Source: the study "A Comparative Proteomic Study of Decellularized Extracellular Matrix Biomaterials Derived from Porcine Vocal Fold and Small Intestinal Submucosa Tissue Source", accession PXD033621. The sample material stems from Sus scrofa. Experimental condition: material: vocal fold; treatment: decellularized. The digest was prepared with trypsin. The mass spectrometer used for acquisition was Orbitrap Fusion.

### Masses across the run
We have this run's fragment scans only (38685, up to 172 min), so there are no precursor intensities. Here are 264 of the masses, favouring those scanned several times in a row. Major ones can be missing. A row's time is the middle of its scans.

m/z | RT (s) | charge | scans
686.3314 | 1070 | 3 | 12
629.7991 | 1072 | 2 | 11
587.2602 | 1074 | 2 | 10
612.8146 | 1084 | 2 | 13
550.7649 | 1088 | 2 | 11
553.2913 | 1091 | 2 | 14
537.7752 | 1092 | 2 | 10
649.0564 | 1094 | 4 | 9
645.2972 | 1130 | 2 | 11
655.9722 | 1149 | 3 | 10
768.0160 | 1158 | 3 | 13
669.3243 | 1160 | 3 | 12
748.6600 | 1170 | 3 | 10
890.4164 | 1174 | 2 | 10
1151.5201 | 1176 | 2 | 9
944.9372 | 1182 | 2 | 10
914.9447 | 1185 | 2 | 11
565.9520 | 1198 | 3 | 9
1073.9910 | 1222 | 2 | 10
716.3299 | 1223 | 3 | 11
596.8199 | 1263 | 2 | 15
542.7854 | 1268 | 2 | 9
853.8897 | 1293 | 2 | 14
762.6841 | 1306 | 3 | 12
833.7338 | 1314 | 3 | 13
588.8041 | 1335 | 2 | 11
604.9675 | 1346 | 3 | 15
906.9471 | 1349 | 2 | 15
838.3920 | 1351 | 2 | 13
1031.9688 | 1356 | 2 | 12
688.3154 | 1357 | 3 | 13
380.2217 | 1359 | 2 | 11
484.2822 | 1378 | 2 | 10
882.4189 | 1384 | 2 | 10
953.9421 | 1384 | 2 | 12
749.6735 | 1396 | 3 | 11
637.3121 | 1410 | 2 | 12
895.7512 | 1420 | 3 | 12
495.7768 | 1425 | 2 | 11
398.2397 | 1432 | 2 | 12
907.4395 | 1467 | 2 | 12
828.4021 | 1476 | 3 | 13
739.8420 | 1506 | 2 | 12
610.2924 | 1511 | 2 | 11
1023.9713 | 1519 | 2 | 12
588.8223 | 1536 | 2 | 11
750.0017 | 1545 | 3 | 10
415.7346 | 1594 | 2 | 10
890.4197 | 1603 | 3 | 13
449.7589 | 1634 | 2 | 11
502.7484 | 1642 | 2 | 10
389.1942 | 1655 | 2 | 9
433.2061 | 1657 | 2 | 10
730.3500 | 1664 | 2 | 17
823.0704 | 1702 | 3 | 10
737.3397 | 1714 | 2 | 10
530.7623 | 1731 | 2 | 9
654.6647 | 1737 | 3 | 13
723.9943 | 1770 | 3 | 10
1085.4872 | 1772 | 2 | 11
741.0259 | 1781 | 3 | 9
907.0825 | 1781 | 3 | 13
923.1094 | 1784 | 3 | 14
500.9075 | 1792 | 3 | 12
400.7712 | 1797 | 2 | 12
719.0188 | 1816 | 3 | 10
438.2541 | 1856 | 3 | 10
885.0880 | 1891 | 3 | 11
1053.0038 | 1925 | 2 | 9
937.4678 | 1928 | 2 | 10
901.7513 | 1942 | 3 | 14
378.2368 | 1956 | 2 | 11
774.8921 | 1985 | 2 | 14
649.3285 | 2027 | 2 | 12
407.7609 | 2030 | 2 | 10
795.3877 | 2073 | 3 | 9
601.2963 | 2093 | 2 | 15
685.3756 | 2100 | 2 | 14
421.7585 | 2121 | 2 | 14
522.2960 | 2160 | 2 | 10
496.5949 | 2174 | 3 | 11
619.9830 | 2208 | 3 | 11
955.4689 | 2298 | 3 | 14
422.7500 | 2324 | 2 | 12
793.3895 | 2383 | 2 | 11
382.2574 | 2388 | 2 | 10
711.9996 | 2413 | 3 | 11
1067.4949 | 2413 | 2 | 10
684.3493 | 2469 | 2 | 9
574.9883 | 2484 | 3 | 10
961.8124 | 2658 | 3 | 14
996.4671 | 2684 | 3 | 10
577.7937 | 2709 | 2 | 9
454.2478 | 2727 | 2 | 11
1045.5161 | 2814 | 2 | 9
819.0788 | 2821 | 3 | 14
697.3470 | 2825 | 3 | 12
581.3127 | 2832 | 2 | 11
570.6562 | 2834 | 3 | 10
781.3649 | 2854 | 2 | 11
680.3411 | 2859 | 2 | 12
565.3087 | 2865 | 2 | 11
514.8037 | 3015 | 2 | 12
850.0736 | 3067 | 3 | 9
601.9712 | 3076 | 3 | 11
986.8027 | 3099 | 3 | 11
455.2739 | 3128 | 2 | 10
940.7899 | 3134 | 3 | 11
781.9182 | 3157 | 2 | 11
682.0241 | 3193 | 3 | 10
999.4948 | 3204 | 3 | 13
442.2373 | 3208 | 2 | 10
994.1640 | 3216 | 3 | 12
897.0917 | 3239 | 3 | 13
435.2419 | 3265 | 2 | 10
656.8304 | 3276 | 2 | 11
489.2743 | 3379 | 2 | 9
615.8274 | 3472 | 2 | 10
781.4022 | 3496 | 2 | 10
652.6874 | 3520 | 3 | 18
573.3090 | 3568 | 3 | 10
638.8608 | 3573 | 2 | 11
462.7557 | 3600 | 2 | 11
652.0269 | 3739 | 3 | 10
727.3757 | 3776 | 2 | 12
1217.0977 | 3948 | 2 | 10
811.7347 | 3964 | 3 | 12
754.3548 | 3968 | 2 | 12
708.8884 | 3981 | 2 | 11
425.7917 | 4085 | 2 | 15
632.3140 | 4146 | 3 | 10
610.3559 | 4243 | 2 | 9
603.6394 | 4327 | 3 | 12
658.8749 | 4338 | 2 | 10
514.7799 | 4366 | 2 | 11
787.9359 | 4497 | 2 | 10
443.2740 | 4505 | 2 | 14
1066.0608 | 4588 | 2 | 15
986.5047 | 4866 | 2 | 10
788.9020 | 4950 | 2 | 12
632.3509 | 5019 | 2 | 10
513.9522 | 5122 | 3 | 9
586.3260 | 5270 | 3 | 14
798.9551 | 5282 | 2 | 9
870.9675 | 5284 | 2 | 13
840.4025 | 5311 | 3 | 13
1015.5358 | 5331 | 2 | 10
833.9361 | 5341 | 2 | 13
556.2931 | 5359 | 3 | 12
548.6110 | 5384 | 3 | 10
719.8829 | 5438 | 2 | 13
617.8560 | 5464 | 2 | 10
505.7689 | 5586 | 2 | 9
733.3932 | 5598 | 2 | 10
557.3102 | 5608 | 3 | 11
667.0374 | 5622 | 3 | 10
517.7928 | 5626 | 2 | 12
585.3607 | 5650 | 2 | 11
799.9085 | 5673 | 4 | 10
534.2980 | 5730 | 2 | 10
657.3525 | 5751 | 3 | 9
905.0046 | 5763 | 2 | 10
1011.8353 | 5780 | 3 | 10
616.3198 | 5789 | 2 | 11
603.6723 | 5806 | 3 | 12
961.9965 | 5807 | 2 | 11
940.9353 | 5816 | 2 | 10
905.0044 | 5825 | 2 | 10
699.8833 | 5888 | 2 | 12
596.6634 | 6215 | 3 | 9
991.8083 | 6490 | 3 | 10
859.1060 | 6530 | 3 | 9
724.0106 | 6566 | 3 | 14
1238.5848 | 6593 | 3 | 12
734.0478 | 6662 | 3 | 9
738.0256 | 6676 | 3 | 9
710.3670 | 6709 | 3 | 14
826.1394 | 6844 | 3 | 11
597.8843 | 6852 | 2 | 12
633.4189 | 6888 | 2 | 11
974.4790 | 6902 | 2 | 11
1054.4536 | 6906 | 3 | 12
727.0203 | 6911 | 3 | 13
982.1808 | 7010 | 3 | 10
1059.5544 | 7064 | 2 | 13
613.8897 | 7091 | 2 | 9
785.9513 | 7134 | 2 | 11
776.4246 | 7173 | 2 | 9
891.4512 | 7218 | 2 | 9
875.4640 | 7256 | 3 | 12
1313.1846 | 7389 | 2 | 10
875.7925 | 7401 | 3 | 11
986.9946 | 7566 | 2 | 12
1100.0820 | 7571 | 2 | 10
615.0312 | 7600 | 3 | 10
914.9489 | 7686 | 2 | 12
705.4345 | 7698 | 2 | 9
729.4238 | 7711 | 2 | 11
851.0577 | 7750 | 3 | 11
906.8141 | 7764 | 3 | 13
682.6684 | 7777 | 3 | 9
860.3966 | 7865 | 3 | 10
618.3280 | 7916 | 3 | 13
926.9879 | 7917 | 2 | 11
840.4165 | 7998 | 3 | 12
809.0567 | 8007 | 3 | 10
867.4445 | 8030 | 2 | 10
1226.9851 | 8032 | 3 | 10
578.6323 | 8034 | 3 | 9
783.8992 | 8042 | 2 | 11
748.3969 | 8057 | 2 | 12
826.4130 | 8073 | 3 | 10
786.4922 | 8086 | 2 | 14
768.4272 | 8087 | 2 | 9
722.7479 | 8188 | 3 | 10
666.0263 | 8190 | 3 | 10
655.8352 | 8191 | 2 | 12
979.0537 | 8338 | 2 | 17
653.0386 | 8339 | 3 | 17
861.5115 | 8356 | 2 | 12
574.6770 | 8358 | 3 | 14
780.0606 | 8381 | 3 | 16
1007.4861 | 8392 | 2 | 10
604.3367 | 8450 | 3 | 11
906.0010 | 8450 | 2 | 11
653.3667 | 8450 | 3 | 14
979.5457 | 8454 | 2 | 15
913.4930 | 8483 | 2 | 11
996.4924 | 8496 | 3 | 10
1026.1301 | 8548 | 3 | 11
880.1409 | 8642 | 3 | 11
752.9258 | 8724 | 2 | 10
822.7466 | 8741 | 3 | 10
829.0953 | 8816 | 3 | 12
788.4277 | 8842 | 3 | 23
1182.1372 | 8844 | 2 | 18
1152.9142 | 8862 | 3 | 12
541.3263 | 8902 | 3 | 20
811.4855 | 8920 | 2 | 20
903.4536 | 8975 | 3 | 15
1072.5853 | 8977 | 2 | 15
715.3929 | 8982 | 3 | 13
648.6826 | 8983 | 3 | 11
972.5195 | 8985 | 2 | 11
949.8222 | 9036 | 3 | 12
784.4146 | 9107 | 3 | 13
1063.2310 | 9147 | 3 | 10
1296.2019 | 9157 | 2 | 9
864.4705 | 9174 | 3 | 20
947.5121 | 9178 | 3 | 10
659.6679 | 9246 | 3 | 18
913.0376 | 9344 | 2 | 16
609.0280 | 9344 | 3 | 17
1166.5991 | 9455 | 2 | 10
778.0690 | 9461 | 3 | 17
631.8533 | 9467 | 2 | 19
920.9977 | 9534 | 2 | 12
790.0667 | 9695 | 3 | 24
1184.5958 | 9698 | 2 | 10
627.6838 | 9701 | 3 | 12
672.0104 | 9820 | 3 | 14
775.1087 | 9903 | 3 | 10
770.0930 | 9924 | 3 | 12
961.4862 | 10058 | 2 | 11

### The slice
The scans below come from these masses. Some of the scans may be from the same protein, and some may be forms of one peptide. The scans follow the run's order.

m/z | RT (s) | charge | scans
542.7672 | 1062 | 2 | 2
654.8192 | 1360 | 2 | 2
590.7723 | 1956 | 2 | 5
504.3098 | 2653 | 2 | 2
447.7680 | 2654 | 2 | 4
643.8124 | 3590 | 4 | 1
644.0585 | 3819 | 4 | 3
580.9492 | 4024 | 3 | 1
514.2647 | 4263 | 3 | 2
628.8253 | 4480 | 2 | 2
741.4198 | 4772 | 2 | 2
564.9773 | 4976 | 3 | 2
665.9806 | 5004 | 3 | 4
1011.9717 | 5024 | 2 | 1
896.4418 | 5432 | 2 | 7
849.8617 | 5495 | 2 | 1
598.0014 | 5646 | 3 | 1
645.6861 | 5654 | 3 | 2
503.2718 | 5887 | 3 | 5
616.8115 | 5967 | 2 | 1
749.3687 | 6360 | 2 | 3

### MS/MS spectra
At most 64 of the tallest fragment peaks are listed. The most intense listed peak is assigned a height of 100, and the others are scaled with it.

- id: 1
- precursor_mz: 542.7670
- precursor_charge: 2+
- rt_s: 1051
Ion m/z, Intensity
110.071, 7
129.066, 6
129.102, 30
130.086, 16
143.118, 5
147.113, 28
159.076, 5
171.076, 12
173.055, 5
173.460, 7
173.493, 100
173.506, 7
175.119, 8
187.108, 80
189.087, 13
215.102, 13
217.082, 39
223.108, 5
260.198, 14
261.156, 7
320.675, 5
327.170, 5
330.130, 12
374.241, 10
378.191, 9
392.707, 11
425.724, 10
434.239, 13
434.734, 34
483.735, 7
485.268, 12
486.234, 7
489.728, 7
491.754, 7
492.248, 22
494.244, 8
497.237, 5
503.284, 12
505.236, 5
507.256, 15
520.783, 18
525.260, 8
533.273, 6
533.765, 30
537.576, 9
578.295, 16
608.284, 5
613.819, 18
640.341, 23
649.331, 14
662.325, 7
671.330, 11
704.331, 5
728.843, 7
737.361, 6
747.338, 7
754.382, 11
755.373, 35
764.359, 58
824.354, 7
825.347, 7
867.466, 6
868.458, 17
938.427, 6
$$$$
Assigned peaks:
mz,ion
147.113,y1 +K
260.198,y2 +L
374.241,y3 +N
503.284,y4 +E
640.341,y5 +H
320.675,y5++
755.373,y6 +N(deam)
378.191,y6++
868.458,y7 +L
434.734,y7++
492.248,y8++ +D
217.082,b2 +TD
825.347,b7
938.427,b8 +L
129.102,y1-H2O
130.086,y1-NH3
485.268,y4-H2O
737.361,y6-H2O
425.724,y7-H2O++
483.735,y8-NH3++
189.087,a2
533.765,p-H2O++
110.071,Imm-H
Candidate sequences:
#1 TDLN(deam)HENLK (prob. 0.99)

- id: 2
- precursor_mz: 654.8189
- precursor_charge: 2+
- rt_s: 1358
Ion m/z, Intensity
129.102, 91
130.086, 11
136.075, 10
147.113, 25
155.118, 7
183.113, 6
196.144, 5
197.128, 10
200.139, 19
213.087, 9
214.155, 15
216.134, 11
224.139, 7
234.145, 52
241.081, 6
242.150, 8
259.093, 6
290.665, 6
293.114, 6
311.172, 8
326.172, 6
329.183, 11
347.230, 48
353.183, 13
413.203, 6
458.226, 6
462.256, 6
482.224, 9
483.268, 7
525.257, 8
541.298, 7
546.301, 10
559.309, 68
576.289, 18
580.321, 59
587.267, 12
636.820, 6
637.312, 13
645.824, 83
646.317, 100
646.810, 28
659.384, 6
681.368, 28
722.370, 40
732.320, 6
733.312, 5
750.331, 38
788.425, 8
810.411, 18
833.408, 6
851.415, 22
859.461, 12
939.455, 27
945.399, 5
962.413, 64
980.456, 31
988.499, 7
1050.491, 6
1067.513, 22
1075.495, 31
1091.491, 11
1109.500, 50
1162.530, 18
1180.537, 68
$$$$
Assigned peaks:
mz,ion
147.113,y1 +K
234.145,y2 +S
347.230,y3 +L
462.256,y4 +D
559.309,y5 +P
722.370,y6 +Y
851.415,y7 +E
980.456,y8 +E
1109.500,y9 +E
1180.537,y10 +A
200.139,b2 +KA
329.183,b3 +E
458.226,b4 +E
587.267,b5 +E
750.331,b6 +Y
962.413,b8 +PD
1075.495,b9 +L
1162.530,b10 +S
129.102,y1-H2O
130.086,y1-NH3
216.134,y2-H2O
541.298,y5-H2O
833.408,y7-H2O
482.224,y8-NH3++
1091.491,y9-H2O
183.113,b2-NH3
311.172,b3-H2O
732.320,b6-H2O
213.087,int. PD
241.081,int. EE-H2O
259.093,int. EE
293.114,int. EY
326.172,int. PDL
413.203,int. PDLS
136.075,Imm-Y
Candidate sequences:
#1 KAEEEYPDLSK (prob. 0.99)

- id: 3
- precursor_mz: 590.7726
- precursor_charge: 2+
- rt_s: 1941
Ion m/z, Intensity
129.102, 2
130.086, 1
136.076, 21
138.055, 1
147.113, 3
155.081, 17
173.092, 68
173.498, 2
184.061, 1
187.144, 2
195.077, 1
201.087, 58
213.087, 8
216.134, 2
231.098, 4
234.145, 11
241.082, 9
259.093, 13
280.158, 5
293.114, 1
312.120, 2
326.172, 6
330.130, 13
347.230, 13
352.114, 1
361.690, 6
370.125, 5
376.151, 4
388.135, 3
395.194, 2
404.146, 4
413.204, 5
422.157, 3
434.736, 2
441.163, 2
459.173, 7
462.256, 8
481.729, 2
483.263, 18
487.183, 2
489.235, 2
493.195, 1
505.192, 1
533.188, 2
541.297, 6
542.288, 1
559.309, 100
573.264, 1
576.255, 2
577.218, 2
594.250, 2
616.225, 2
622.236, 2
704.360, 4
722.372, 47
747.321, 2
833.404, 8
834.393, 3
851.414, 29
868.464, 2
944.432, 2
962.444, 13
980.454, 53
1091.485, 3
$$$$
Against scan 2, this peptide measures about 128.09 Da lighter. Recurring here: that scan's y1, y2, y3, y4, y5, y6, y7 and y8. Moved by the same mass: scan 2's b3 to 201.087 (b2 here), b4 to 330.130 (b3 here), b5 to 459.173 (b4 here), b6 to 622.236 (b5 here).
Assigned peaks:
mz,ion
147.113,y1 +K
234.145,y2 +S
347.230,y3 +L
462.256,y4 +D
559.309,y5 +P
280.158,y5++
722.372,y6 +Y
361.690,y6++
851.414,y7 +E
980.454,y8 +E
201.087,b2 +AE
330.130,b3 +E
459.173,b4 +E
622.236,b5 +Y
129.102,y1-H2O
130.086,y1-NH3
216.134,y2-H2O
541.297,y5-H2O
542.288,y5-NH3
704.360,y6-H2O
833.404,y7-H2O
834.393,y7-NH3
962.444,y8-H2O
481.729,y8-H2O++
1091.485,y9-H2O
312.120,b3-H2O
441.163,b4-H2O
173.092,a2
213.087,int. PD
231.098,int. EE-CO
241.082,int. EE-H2O
259.093,int. EE
293.114,int. EY
326.172,int. PDL
370.125,int. EEE-H2O
376.151,int. YPD
388.135,int. EEE
404.146,int. EEY-H2O
413.204,int. PDLS
422.157,int. EEY
489.235,int. YPDL
505.192,int. EYPD
136.076,Imm-Y
Candidate sequences:
#1 AEEEYPDLSK (prob. 0.99)

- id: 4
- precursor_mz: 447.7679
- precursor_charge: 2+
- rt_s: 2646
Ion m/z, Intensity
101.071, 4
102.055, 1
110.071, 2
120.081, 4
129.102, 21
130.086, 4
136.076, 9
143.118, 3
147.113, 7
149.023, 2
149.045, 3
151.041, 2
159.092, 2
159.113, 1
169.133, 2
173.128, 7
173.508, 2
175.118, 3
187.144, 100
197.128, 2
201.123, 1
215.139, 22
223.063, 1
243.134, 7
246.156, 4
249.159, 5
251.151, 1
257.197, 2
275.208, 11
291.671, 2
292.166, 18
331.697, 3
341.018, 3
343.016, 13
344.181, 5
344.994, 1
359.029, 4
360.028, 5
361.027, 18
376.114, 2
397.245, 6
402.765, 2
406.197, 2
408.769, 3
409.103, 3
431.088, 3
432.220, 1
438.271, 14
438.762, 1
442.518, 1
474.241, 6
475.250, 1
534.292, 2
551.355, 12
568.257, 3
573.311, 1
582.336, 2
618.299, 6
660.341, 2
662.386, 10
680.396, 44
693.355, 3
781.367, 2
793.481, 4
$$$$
Assigned peaks:
mz,ion
147.113,y1 +K
275.208,y2 +K
438.271,y3 +Y
551.355,y4 +I
680.396,y5 +E
793.481,y6 +L
397.245,y6++
215.139,b2 +TL
344.181,b3 +E
129.102,y1-H2O
130.086,y1-NH3
257.197,y2-H2O
662.386,y5-H2O
331.697,y5-H2O++
197.128,b2-H2O
187.144,a2
438.762,p-H2O++
243.134,int. LE
292.166,int. YK
406.197,int. EIY
534.292,int. EIYK
102.055,Imm-E
136.076,Imm-Y
Candidate sequences:
#1 TLEIYKK (prob. 0.99)

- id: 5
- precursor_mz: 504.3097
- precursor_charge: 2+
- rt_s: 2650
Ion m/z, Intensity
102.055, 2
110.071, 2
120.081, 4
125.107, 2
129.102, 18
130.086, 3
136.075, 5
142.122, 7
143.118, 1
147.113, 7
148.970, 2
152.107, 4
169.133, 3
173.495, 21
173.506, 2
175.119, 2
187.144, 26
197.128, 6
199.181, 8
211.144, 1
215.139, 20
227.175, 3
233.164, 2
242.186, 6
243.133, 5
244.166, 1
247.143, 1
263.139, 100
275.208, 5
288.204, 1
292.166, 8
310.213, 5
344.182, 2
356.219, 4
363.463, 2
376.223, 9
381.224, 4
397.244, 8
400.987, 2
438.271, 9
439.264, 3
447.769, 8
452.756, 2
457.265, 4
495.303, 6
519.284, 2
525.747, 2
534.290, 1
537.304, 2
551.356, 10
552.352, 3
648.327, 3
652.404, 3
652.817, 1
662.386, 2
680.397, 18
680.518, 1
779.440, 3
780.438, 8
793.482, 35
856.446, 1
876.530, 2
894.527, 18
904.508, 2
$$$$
Against scan 4, this peptide measures about 113.08 Da heavier. The peaks in common include that scan's y1, y2, y3, y4, y5, y6 and y6++. Moved by the same mass: scan 4's b3 to 457.265 (b4 here).
Assigned peaks:
mz,ion
147.113,y1 +K
275.208,y2 +K
438.271,y3 +Y
551.356,y4 +I
680.397,y5 +E
793.482,y6 +L
397.244,y6++
894.527,y7 +T
447.769,y7++
215.139,b2 +LT
457.265,b4 +LE
129.102,y1-H2O
130.086,y1-NH3
662.386,y5-H2O
197.128,b2-H2O
310.213,b3-H2O
187.144,a2
495.303,p-H2O++
243.133,int. LE
292.166,int. YK
344.182,int. TLE
356.219,int. LEI
519.284,int. LEIY
534.290,int. EIYK
102.055,Imm-E
136.075,Imm-Y
Candidate sequences:
#1 LTLEIYKK (prob. 0.99)

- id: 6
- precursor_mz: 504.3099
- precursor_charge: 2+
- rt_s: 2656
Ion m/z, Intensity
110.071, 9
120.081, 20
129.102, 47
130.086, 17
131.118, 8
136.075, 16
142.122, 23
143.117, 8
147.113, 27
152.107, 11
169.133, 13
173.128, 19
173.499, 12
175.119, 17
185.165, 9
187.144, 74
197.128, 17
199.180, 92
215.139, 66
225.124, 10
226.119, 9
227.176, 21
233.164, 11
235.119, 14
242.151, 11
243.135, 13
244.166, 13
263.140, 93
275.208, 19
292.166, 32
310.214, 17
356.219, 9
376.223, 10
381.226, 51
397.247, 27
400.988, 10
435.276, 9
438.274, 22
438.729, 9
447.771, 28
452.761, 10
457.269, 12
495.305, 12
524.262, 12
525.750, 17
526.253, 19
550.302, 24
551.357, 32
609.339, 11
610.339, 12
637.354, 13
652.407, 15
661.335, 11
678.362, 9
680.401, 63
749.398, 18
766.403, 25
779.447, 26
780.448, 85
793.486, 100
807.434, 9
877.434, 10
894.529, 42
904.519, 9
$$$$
The same precursor as scan 5 and at about the same time. Recurring here: that scan's y2, y3, y4, y5, y6, y6++, y7 and y7++.
Assigned peaks:
mz,ion
147.113,y1 +K
275.208,y2 +K
438.274,y3 +Y
551.357,y4 +I
680.401,y5 +E
793.486,y6 +L
397.247,y6++
894.529,y7 +T
447.771,y7++
215.139,b2 +LT
457.269,b4 +LE
129.102,y1-H2O
130.086,y1-NH3
197.128,b2-H2O
310.214,b3-H2O
187.144,a2
495.305,p-H2O++
356.219,int. LEI
136.075,Imm-Y
Candidate sequences:
#1 LTLEIYKK (prob. 0.99)

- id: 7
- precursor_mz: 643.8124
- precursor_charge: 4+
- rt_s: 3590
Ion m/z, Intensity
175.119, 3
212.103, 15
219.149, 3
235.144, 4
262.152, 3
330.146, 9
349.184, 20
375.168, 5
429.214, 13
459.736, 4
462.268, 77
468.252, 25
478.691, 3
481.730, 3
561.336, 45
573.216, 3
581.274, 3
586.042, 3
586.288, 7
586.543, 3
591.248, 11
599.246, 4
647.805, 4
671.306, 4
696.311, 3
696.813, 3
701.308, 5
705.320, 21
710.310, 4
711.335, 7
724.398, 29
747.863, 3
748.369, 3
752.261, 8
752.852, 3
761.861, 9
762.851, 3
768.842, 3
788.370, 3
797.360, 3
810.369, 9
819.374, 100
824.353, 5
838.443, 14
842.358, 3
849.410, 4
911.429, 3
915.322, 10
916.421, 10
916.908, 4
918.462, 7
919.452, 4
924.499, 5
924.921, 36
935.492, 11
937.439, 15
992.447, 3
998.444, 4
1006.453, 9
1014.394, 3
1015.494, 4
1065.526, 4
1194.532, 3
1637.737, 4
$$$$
Assigned peaks:
mz,ion
175.119,y1 +R
262.152,y2 +S
349.184,y3 +S
462.268,y4 +L
561.336,y5 +V
724.398,y6 +Y
838.443,y7 +N
935.492,y8 +P
468.252,y8++
748.369,y20+++
581.274,b5
710.310,b6 +E
824.353,b7 +N
937.439,b8 +L
1065.526,b9 +K
647.805,b12++ +GGD
705.320,b13++ +D
761.861,b14++ +L
1637.737,b15 +D
819.374,b15++
924.921,b17++ +PN
1006.453,b18++ +Y
671.306,b18+++
918.462,y8-NH3
459.736,y8-NH3++
696.311,b13-H2O++
752.852,b14-H2O++
810.369,b15-H2O++
212.103,int. PN
375.168,int. PNY
696.813,b13-H2O++ 13C
Candidate sequences:
#1 TDLNHENLKGGDDLDPNYVLSSR (prob. 0.99)
Probable second peptide in the scan: FVFHQEQVYC(cm)PDC(cm)AK [z=3] - y5 591.248, y6 752.261, b6 788.370, y7 915.322, y8 1014.394, b8 1015.494

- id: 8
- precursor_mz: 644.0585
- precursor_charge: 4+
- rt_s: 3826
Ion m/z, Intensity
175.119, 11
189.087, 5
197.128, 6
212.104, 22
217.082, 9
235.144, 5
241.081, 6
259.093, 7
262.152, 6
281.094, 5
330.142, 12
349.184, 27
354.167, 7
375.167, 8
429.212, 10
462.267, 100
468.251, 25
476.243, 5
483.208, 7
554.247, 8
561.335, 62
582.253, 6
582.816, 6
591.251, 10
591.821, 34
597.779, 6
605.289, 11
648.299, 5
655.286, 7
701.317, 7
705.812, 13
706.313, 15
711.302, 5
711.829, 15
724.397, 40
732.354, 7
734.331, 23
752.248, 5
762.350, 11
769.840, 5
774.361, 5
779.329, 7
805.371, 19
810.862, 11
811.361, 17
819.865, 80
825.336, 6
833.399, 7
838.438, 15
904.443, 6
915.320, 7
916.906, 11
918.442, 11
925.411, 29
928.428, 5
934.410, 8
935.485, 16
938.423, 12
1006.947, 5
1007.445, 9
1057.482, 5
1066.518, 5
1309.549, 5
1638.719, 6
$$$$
Against scan 7, the neutral mass is about 0.98 Da heavier. Shared peaks include scan 7's y2, y3, y4, y5, y6, y7, y8 and y8++. Shifted by that mass: scan 7's b5 to 582.253, b6 to 711.302, b7 to 825.336, b8 to 938.423, b9 to 1066.518.
Assigned peaks:
mz,ion
175.119,y1 +R
262.152,y2 +S
349.184,y3 +S
462.267,y4 +L
561.335,y5 +V
724.397,y6 +Y
838.438,y7 +N
935.485,y8 +P
468.251,y8++
217.082,b2 +TD
582.253,b5 +LN(deam)H
711.302,b6 +E
825.336,b7 +N
938.423,b8 +L
1066.518,b9 +K
648.299,b12++ +GGD
705.812,b13++ +D
762.350,b14++ +L
1638.719,b15 +D
819.865,b15++
925.411,b17++ +PN
1006.947,b18++ +Y
810.862,b15-H2O++
811.361,b15-NH3++
916.906,b17-NH3++
189.087,a2
212.104,int. PN
375.167,int. PNY
706.313,b13++ 13C
1007.445,b18++ 13C
Candidate sequences:
#1 TDLN(deam)HENLKGGDDLDPNYVLSSR (prob. 0.90)

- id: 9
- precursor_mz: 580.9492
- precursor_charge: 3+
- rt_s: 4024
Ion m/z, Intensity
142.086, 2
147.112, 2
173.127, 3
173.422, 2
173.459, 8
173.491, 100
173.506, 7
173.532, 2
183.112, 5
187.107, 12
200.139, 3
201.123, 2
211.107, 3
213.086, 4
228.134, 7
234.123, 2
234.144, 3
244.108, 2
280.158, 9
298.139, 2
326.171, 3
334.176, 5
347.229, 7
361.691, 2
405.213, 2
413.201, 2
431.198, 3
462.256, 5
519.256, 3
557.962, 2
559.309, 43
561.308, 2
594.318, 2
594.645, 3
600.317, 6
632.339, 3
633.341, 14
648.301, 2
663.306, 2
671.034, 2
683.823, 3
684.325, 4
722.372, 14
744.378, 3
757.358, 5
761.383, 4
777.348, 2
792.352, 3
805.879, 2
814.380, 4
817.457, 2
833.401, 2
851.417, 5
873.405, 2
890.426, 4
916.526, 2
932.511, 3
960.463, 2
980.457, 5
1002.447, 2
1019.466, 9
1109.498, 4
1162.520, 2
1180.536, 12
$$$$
Relative to scan 2, the neutral mass is about 432.20 Da heavier. Recurring here: that scan's y3, y4, y5, y6, y7, y8, y9 and y10. Moved by the same mass: scan 2's b2 to 632.339 (b5 here), b3 to 761.383 (b6 here), b4 to 890.426 (b7 here), b5 to 1019.466 (b8 here).
Assigned peaks:
mz,ion
147.112,y1 +K
234.144,y2 +S
347.229,y3 +L
462.256,y4 +D
559.309,y5 +P
280.158,y5++
722.372,y6 +Y
361.691,y6++
851.417,y7 +E
980.457,y8 +E
1109.498,y9 +E
1180.536,y10 +A
683.823,y11++ +K(cm)
757.358,y12++ +F
814.380,y13++ +N
228.134,b2 +LN
561.308,b4 +FK(cm)
632.339,b5 +A
761.383,b6 +E
890.426,b7 +E
1019.466,b8 +E
833.401,y7-H2O
1162.520,y10-H2O
211.107,b2-NH3
873.405,b7-NH3
1002.447,b8-NH3
200.139,a2
173.127,int. LS-CO
183.112,int. LS-H2O
201.123,int. LS
213.086,int. PD
326.171,int. PDL
334.176,int. FK(cm)
405.213,int. FK(cm)A
413.201,int. PDLS
519.256,int. NFK(cm)A
684.325,y11++ 13C
Candidate sequences:
#1 LNFK(cm)AEEEYPDLSK (prob. 0.75)

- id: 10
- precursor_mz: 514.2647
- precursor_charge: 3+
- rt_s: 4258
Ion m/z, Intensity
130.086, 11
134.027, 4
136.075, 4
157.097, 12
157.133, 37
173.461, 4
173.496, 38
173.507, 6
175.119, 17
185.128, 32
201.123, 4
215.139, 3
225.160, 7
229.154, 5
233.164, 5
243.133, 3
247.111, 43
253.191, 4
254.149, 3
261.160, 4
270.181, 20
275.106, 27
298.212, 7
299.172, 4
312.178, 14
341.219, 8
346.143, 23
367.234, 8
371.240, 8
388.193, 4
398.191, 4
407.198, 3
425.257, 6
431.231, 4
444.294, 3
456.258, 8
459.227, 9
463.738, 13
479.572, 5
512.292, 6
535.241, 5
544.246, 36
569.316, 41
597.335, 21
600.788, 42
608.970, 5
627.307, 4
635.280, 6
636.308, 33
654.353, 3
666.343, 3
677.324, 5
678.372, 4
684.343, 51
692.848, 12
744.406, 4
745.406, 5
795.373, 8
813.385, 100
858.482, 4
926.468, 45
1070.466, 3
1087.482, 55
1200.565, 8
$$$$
Assigned peaks:
mz,ion
175.119,y1 +R
312.178,y2 +H
425.257,y3 +I
512.292,y4 +S
569.316,y5 +G
684.343,y6 +D
813.385,y7 +E
407.198,y7++
926.468,y8 +I
463.738,y8++
1087.482,y9 +C(cm)
544.246,y9++
1200.565,y10 +L
600.788,y10++
636.308,y11++ +A
692.848,y12++ +I
157.097,b2 +GV
270.181,b3 +I
341.219,b4 +A
795.373,y7-H2O
398.191,y7-H2O++
1070.466,y9-NH3
535.241,y9-H2O++
627.307,y11-H2O++
157.133,int. IA-CO
185.128,int. IA
201.123,int. SI
215.139,int. IE-CO
243.133,int. IE
247.111,int. LC(cm)-CO
275.106,int. LC(cm)
298.212,int. IAL
346.143,int. ALC(cm)
388.193,int. LC(cm)I
459.227,int. IALC(cm)
Candidate sequences:
#1 GVIALC(cm)IEDGSIHR (prob. 0.99)

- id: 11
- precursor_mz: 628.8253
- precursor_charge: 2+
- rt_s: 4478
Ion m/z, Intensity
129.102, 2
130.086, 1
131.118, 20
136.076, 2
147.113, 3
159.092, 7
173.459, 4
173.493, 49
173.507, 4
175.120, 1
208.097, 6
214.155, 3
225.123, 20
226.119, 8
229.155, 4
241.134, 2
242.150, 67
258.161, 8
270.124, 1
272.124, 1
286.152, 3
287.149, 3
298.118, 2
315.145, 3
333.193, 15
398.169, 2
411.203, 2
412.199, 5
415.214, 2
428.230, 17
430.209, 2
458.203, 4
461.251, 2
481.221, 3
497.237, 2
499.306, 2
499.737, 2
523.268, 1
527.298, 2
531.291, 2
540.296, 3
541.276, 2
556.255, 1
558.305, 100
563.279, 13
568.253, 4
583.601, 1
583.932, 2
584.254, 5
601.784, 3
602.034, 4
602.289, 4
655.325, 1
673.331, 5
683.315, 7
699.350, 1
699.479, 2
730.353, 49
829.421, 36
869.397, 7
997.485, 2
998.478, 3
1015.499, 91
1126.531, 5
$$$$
Assigned peaks:
mz,ion
147.113,y1 +K
333.193,y2 +W
461.251,y3 +Q
558.305,y4 +P
673.331,y5 +D
730.353,y6 +G
829.421,y7 +V
415.214,y7++
1015.499,y8 +W
242.150,b2 +IQ
428.230,b3 +W
527.298,b4 +V
699.350,b6 +GD
129.102,y1-H2O
130.086,y1-NH3
540.296,y4-H2O
541.276,y4-NH3
655.325,y5-H2O
997.485,y8-H2O
998.478,y8-NH3
499.737,y8-NH3++
1126.531,y9-NH3
563.279,y9-H2O++
225.123,b2-NH3
411.203,b3-NH3
214.155,a2
499.306,a4
226.119,int. PQ
272.124,int. VGD
287.149,int. QW-CO
315.145,int. QW
398.169,int. GDPQ
412.199,int. PQW
458.203,int. WVGD
159.092,Imm-W
Candidate sequences:
#1 IQWVGDPQWK (prob. 0.99)

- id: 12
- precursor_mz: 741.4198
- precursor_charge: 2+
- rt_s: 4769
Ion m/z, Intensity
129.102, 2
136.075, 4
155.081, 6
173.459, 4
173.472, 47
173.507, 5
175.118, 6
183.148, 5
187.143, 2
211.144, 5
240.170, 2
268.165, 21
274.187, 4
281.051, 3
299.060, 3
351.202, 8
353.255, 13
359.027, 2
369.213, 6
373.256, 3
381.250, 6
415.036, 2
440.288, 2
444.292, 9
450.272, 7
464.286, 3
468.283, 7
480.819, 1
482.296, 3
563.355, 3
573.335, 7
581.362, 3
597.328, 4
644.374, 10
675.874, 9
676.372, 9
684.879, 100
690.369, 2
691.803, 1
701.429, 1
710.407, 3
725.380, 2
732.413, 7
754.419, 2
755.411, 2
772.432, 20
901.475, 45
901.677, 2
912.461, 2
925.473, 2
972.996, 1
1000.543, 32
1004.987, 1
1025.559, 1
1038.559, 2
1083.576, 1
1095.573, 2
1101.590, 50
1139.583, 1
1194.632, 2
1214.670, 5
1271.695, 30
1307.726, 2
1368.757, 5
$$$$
Assigned peaks:
mz,ion
175.118,y1 +R
274.187,y2 +V
373.256,y3 +V
444.292,y4 +A
573.335,y5 +E
644.374,y6 +A
772.432,y7 +Q
901.475,y8 +E
1000.543,y9 +V
1101.590,y10 +T
1214.670,y11 +L
1271.695,y12 +G
1368.757,y13 +P
684.879,y13++
211.144,b2 +IP
268.165,b3 +G
381.250,b4 +L
482.296,b5 +T
581.362,b6 +V
710.407,b7 +E
1038.559,b10 +QAE
1307.726,b13 +AVV
754.419,y7-H2O
755.411,y7-NH3
1083.576,y10-H2O
675.874,y13-H2O++
676.372,y13-NH3++
464.286,b5-H2O
563.355,b6-H2O
183.148,a2
240.170,a3
353.255,a4
732.413,p-H2O++
155.081,int. PG
369.213,int. PGLT
468.283,int. PGLTV
597.328,int. PGLTVE
Candidate sequences:
#1 IPGLTVEQAEAVVR (prob. 0.99)

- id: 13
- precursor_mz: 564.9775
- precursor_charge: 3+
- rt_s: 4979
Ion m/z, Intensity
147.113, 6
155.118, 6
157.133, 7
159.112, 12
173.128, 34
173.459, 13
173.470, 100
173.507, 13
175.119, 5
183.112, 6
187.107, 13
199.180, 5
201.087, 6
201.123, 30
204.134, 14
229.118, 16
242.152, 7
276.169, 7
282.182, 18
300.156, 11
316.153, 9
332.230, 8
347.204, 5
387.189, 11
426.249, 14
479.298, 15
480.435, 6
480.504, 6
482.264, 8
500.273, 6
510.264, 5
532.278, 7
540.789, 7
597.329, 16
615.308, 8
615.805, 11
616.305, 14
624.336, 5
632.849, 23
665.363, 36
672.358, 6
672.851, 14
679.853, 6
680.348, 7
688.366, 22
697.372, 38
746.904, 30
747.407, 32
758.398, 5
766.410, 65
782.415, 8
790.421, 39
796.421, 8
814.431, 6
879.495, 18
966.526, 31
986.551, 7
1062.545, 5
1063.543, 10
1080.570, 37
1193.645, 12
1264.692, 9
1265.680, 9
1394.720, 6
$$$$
Assigned peaks:
mz,ion
147.113,y1 +K
204.134,y2 +G
332.230,y3 +K
479.298,y4 +F
665.363,y6 +GE
766.410,y7 +T
879.495,y8 +L
966.526,y9 +S
1080.570,y10 +N
540.789,y10++
1193.645,y11 +L
597.329,y11++
1264.692,y12 +A
632.849,y12++
697.372,y13++ +E
746.904,y14++ +V
790.421,y15++ +S
201.123,b2 +LS
500.273,b5 +VEA
814.431,b8 +LNS
187.107,y2-NH3
1063.543,y10-NH3
532.278,y10-NH3++
624.336,y12-NH3++
688.366,y13-H2O++
183.112,b2-H2O
282.182,b3-H2O
482.264,b5-H2O
796.421,b8-H2O
173.128,a2
201.087,int. EA
229.118,int. VE
276.169,int. FK
300.156,int. VEA
316.153,int. SVE
387.189,int. SVEA
747.407,y14++ 13C
Candidate sequences:
#1 LSVEALNSLTGEFKGK (prob. 0.99)

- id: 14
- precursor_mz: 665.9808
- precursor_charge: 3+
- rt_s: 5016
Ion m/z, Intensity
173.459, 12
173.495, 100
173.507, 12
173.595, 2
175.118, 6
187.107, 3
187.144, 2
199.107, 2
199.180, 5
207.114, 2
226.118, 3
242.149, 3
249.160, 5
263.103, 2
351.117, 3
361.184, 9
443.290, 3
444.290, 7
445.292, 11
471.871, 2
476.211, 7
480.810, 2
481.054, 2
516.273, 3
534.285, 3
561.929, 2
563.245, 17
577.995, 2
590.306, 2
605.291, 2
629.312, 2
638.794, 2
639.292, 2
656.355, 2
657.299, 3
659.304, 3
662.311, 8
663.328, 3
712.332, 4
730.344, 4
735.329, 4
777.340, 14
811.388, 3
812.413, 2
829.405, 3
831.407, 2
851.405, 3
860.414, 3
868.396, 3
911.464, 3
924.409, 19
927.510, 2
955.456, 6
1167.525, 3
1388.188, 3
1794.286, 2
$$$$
Assigned peaks:
mz,ion
175.118,y1 +R
361.184,y3 +AD
476.211,y4 +N(deam)
563.245,y5 +S
662.311,y6 +V
777.340,y7 +D
924.409,y8 +F
1167.525,y11 +GSV
659.304,b8
730.344,b9 +A
829.405,b10 +V
712.332,b9-H2O
811.388,b10-H2O
955.456,b12-H2O
242.149,int. AAV
Candidate sequences:
#1 GTGGVDTAAVGSVFDVSN(deam)ADR (prob. 0.99)

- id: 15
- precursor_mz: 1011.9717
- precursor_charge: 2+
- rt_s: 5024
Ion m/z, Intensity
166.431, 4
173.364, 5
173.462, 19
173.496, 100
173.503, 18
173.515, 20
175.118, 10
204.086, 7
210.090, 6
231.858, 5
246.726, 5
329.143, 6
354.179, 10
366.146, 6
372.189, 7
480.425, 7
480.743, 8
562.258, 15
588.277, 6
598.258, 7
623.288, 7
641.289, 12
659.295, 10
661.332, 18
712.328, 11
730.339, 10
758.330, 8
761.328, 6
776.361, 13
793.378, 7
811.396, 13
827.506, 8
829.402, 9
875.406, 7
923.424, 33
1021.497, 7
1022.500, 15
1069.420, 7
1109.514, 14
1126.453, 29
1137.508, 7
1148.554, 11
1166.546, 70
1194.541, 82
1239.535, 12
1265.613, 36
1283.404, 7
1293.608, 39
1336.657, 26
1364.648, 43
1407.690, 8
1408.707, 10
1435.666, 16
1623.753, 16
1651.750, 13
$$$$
Against scan 14, this peptide measures about 27.01 Da heavier. Recurring here: scan 14's b8, b9, b10 and y1. Shifted by that mass: that scan's y11 to 1194.541.
Assigned peaks:
mz,ion
175.118,y1 +R
562.258,y5
661.332,y6 +V
776.361,y7 +D
923.424,y8 +F
1022.500,y9 +V
1137.508,y10 +S(fo)
1194.541,y11 +G
1293.608,y12 +V
1364.648,y13 +A
1435.666,y14 +A
1651.750,y16 +DT
372.189,b5
659.295,b8 +DTA
730.339,b9 +A
829.402,b10 +V
758.330,y7-H2O
354.179,b5-H2O
641.289,b8-H2O
712.328,b9-H2O
811.396,b10-H2O
Candidate sequences:
#1 GTGGVDTAAVGS(fo)VFDVSNADR (prob. 0.85)

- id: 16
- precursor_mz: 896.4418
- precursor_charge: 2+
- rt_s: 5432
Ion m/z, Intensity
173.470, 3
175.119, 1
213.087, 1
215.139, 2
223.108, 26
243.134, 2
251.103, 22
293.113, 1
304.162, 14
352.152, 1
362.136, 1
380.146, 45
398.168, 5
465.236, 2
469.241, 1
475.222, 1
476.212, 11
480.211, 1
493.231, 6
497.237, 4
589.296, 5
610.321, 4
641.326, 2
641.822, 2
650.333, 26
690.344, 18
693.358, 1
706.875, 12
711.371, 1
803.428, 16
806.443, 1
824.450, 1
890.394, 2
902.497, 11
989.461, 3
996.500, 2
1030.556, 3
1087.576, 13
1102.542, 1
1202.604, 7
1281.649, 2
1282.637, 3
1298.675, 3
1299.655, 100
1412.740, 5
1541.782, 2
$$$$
Assigned peaks: none
Candidate sequences: not identified

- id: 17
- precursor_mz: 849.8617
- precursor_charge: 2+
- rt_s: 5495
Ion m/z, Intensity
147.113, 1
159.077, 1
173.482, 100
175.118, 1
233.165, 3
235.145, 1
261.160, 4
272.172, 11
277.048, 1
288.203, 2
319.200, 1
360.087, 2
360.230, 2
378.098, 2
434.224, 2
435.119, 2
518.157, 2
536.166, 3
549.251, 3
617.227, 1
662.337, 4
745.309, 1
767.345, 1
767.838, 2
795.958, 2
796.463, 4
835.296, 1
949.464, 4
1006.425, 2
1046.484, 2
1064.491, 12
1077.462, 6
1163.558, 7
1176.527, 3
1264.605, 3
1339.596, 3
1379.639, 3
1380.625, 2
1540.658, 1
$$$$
Assigned peaks:
mz,ion
147.113,y1 +K
319.200,y3 +TA
434.224,y4 +D
549.251,y5 +D
662.337,y6 +L
949.464,y8 +TW
1064.491,y9 +D
1163.558,y10 +V
1264.605,y11 +T
1379.639,y12 +D
1540.658,y13 +C(cm)
159.077,b2 +SA
435.119,b4 +C(cm)D
536.166,b5 +T
1046.484,y9-H2O
518.157,b5-H2O
617.227,b6-H2O
360.087,int. C(cm)DT-H2O
378.098,int. C(cm)DT
Candidate sequences:
#1 SAC(cm)DTVDTWLDDTAK (prob. 0.99)

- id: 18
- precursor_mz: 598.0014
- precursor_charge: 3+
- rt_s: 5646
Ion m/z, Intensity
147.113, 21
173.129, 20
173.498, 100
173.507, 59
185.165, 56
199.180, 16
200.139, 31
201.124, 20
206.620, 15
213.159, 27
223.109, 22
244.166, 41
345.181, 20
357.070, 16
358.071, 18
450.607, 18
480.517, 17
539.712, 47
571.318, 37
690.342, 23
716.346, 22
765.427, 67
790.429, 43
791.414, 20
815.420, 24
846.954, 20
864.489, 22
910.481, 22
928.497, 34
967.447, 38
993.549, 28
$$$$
Assigned peaks:
mz,ion
147.113,y1 +K
244.166,y2 +P
765.427,y7
864.489,y8 +V
993.549,y9 +E
790.429,y14++
846.954,y15++ +I
213.159,b2 +VI
928.497,b8
571.318,b11++ +VGG
910.481,b8-H2O
185.165,a2
Candidate sequences:
#1 VITDKEIEVGGFLFPK (prob. 0.99)

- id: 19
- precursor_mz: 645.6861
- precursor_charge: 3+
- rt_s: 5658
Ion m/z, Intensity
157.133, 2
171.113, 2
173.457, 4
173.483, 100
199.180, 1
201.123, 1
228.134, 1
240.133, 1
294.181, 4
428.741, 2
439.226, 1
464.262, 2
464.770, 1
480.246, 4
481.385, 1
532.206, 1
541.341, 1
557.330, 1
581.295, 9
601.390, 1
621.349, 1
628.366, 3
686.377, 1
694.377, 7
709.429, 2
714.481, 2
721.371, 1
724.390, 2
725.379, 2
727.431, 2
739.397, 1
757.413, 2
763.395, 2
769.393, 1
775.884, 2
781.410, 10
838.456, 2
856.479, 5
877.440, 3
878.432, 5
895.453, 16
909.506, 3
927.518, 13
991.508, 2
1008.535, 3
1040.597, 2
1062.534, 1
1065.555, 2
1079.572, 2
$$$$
Assigned peaks:
mz,ion
294.181,y2 +FK
480.246,y4 +GE
581.295,y5 +T
694.377,y6 +L
781.410,y7 +S
895.453,y8 +N
1008.535,y9 +L
1079.572,y10 +A
171.113,b2 +AV
541.341,b5 +EKL
628.366,b6 +S
727.431,b7 +V
856.479,b8 +E
428.741,b8++
927.518,b9 +A
464.262,b9++
1040.597,b10 +L
621.349,b12++ +NS
763.395,y7-H2O
877.440,y8-H2O
878.432,y8-NH3
439.226,y8-H2O++
991.508,y9-NH3
709.429,b7-H2O
909.506,b9-H2O
201.123,int. LS
228.134,int. LN
Candidate sequences:
#1 AVEKLSVEALNSLTGEFK (prob. 0.99)

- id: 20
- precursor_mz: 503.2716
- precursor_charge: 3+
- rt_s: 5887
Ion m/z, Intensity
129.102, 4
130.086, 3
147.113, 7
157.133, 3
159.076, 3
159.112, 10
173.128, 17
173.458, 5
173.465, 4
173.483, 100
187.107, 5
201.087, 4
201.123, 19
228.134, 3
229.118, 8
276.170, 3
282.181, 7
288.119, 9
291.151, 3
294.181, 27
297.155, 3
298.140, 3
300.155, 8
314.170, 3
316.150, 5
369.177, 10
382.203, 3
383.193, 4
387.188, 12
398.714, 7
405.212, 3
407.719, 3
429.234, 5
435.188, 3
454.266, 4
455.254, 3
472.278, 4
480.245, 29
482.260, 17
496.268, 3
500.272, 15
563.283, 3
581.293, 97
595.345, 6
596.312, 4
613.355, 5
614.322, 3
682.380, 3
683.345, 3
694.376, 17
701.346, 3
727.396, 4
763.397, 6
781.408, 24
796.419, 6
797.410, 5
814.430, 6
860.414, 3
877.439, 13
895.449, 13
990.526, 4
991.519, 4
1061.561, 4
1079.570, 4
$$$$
Against scan 13, this peptide measures about 185.12 Da lighter. Shared peaks include scan 13's b2, b5, b8 and y1. Shifted by that mass: scan 13's y4 to 294.181 (y2 here), y6 to 480.245 (y4 here), y7 to 581.293 (y5 here), y8 to 694.376 (y6 here), y9 to 781.408 (y7 here).
Assigned peaks:
mz,ion
147.113,y1 +K
294.181,y2 +F
480.245,y4 +GE
581.293,y5 +T
291.151,y5++
694.376,y6 +L
781.408,y7 +S
895.449,y8 +N
1079.570,y10 +AL
201.123,b2 +LS
429.234,b4 +VE
500.272,b5 +A
613.355,b6 +L
727.396,b7 +N
814.430,b8 +S
129.102,y1-H2O
130.086,y1-NH3
276.170,y2-H2O
405.212,y3-H2O
563.283,y5-H2O
763.397,y7-H2O
382.203,y7-H2O++
877.439,y8-H2O
990.526,y9-H2O
1061.561,y10-H2O
282.181,b3-H2O
482.260,b5-H2O
595.345,b6-H2O
796.419,b8-H2O
797.410,b8-NH3
173.128,a2
472.278,a5
159.076,int. TG
159.112,int. SV-CO
187.107,int. SV
201.087,int. EA
228.134,int. LN
229.118,int. VE
288.119,int. TGE
298.140,int. SVE-H2O
300.155,int. VEA
314.170,int. EAL
316.150,int. SVE
387.188,int. SVEA
435.188,int. TGEF
Candidate sequences:
#1 LSVEALNSLTGEFK (prob. 0.99)

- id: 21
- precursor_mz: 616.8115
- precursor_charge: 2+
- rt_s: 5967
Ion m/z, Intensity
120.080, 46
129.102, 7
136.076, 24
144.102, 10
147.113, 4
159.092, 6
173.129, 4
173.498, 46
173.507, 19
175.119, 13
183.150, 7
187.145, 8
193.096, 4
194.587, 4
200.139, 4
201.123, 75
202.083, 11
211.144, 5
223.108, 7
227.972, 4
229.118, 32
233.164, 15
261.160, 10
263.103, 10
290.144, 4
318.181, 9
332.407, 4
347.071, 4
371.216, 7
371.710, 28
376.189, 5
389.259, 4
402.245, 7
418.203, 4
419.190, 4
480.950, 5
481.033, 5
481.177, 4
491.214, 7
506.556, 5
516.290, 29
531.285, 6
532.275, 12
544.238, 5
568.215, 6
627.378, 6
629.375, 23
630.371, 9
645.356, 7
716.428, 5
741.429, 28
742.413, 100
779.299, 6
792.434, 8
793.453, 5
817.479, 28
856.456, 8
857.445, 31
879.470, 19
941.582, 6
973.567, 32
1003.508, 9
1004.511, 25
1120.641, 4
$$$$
Assigned peaks:
mz,ion
175.119,y1 +R
290.144,y2 +D
419.190,y3 +Q(deam)
532.275,y4 +I
645.356,y5 +I
742.413,y6 +P
371.710,y6++
857.445,y7 +D
1004.511,y8 +F
229.118,b2 +DL
376.189,b3 +F
491.214,b4 +D
201.123,a2
183.150,int. PI-CO
211.144,int. PI
233.164,int. LF-CO
261.160,int. LF
263.103,int. FD
120.080,Imm-F
Candidate sequences:
#1 DLFDPIIQ(deam)DR (prob. 0.98)

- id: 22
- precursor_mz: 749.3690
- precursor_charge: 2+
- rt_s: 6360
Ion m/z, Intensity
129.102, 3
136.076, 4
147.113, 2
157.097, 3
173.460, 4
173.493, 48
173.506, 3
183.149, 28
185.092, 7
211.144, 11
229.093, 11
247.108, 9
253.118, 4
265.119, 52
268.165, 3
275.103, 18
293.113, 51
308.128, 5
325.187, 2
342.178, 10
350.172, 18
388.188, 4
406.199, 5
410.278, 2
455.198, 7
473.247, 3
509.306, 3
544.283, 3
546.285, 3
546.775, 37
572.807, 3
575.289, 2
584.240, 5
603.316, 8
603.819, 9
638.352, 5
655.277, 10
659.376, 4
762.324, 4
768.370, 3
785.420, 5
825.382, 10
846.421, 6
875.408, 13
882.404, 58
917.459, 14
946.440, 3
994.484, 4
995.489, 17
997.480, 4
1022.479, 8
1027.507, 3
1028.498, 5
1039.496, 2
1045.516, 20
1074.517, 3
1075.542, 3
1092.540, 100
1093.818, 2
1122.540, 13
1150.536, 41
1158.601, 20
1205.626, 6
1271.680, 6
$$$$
Assigned peaks:
mz,ion
147.113,y1 +K
308.128,y2 +C(cm)
455.198,y3 +F
584.240,y4 +E
655.277,y5 +A
825.382,y7 +GL
882.404,y8 +G
995.489,y9 +I
1092.540,y10 +P
546.775,y10++
1205.626,y11 +L
603.316,y11++
293.113,b2 +EY
406.199,b3 +L
129.102,y1-H2O
275.103,b2-H2O
388.188,b3-H2O
265.119,a2
183.149,int. LP-CO
211.144,int. LP
268.165,int. PIG
325.187,int. PIGG
509.306,int. PIGGLA
136.076,Imm-Y
603.819,y11++ 13C
Candidate sequences:
#1 EYLPIGGLAEFC(cm)K (prob. 0.99)

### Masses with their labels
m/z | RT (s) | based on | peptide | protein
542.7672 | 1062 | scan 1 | TDLN(deam)HENLK | CKM
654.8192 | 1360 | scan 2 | KAEEEYPDLSK | CKM
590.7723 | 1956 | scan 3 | AEEEYPDLSK | CKM
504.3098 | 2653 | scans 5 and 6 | LTLEIYKK | CKM
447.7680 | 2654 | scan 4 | TLEIYKK | CKM
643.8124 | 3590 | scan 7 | TDLNHENLKGGDDLDPNYVLSSR | CKM
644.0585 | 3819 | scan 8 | TDLN(deam)HENLKGGDDLDPNYVLSSR | CKM
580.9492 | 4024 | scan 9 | LNFK(cm)AEEEYPDLSK (uncertain) | CKM, if the peptide is right
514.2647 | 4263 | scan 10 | GVIALC(cm)IEDGSIHR | SDHA
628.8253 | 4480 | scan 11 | IQWVGDPQWK | MPZ
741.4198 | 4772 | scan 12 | IPGLTVEQAEAVVR | Cytoplasmic dynein 1 heavy chain 1 (A0A480ITF4)
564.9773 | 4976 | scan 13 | LSVEALNSLTGEFKGK | CKM
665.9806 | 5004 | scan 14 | GTGGVDTAAVGSVFDVSN(deam)ADR | CKM
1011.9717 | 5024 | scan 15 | GTGGVDTAAVGS(fo)VFDVSNADR | CKM
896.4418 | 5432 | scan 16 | not assigned | -
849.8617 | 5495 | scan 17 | SAC(cm)DTVDTWLDDTAK | Cytoplasmic dynein 1 heavy chain 1 (A0A480ITF4)
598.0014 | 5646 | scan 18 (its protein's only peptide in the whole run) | VITDKEIEVGGFLFPK | CYP27A1 (rests on one peptide)
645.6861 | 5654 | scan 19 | AVEKLSVEALNSLTGEFK | CKM
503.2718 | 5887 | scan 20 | LSVEALNSLTGEFK | CKM
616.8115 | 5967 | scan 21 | DLFDPIIQ(deam)DR | CKM
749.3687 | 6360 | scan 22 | EYLPIGGLAEFC(cm)K | GOT2

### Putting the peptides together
- Scans 1, 2, 3, 4, 5, 6, 7, 8, 13, 14, 15, 19, 20 and 21: 11 peptides of Creatine kinase M-type (CKM, Q5XLD3). These scans cover residues 15-25, 34-41, 87-96, 108-130, 153-172 and 321-341 of its 381 residues. Scan 9 may belong here too.
- Scans 12 and 17: 2 peptides of Cytoplasmic dynein 1 heavy chain 1 (A0A480ITF4). These scans cover residues 3944-3957 and 4234-4248 of its 4666 residues.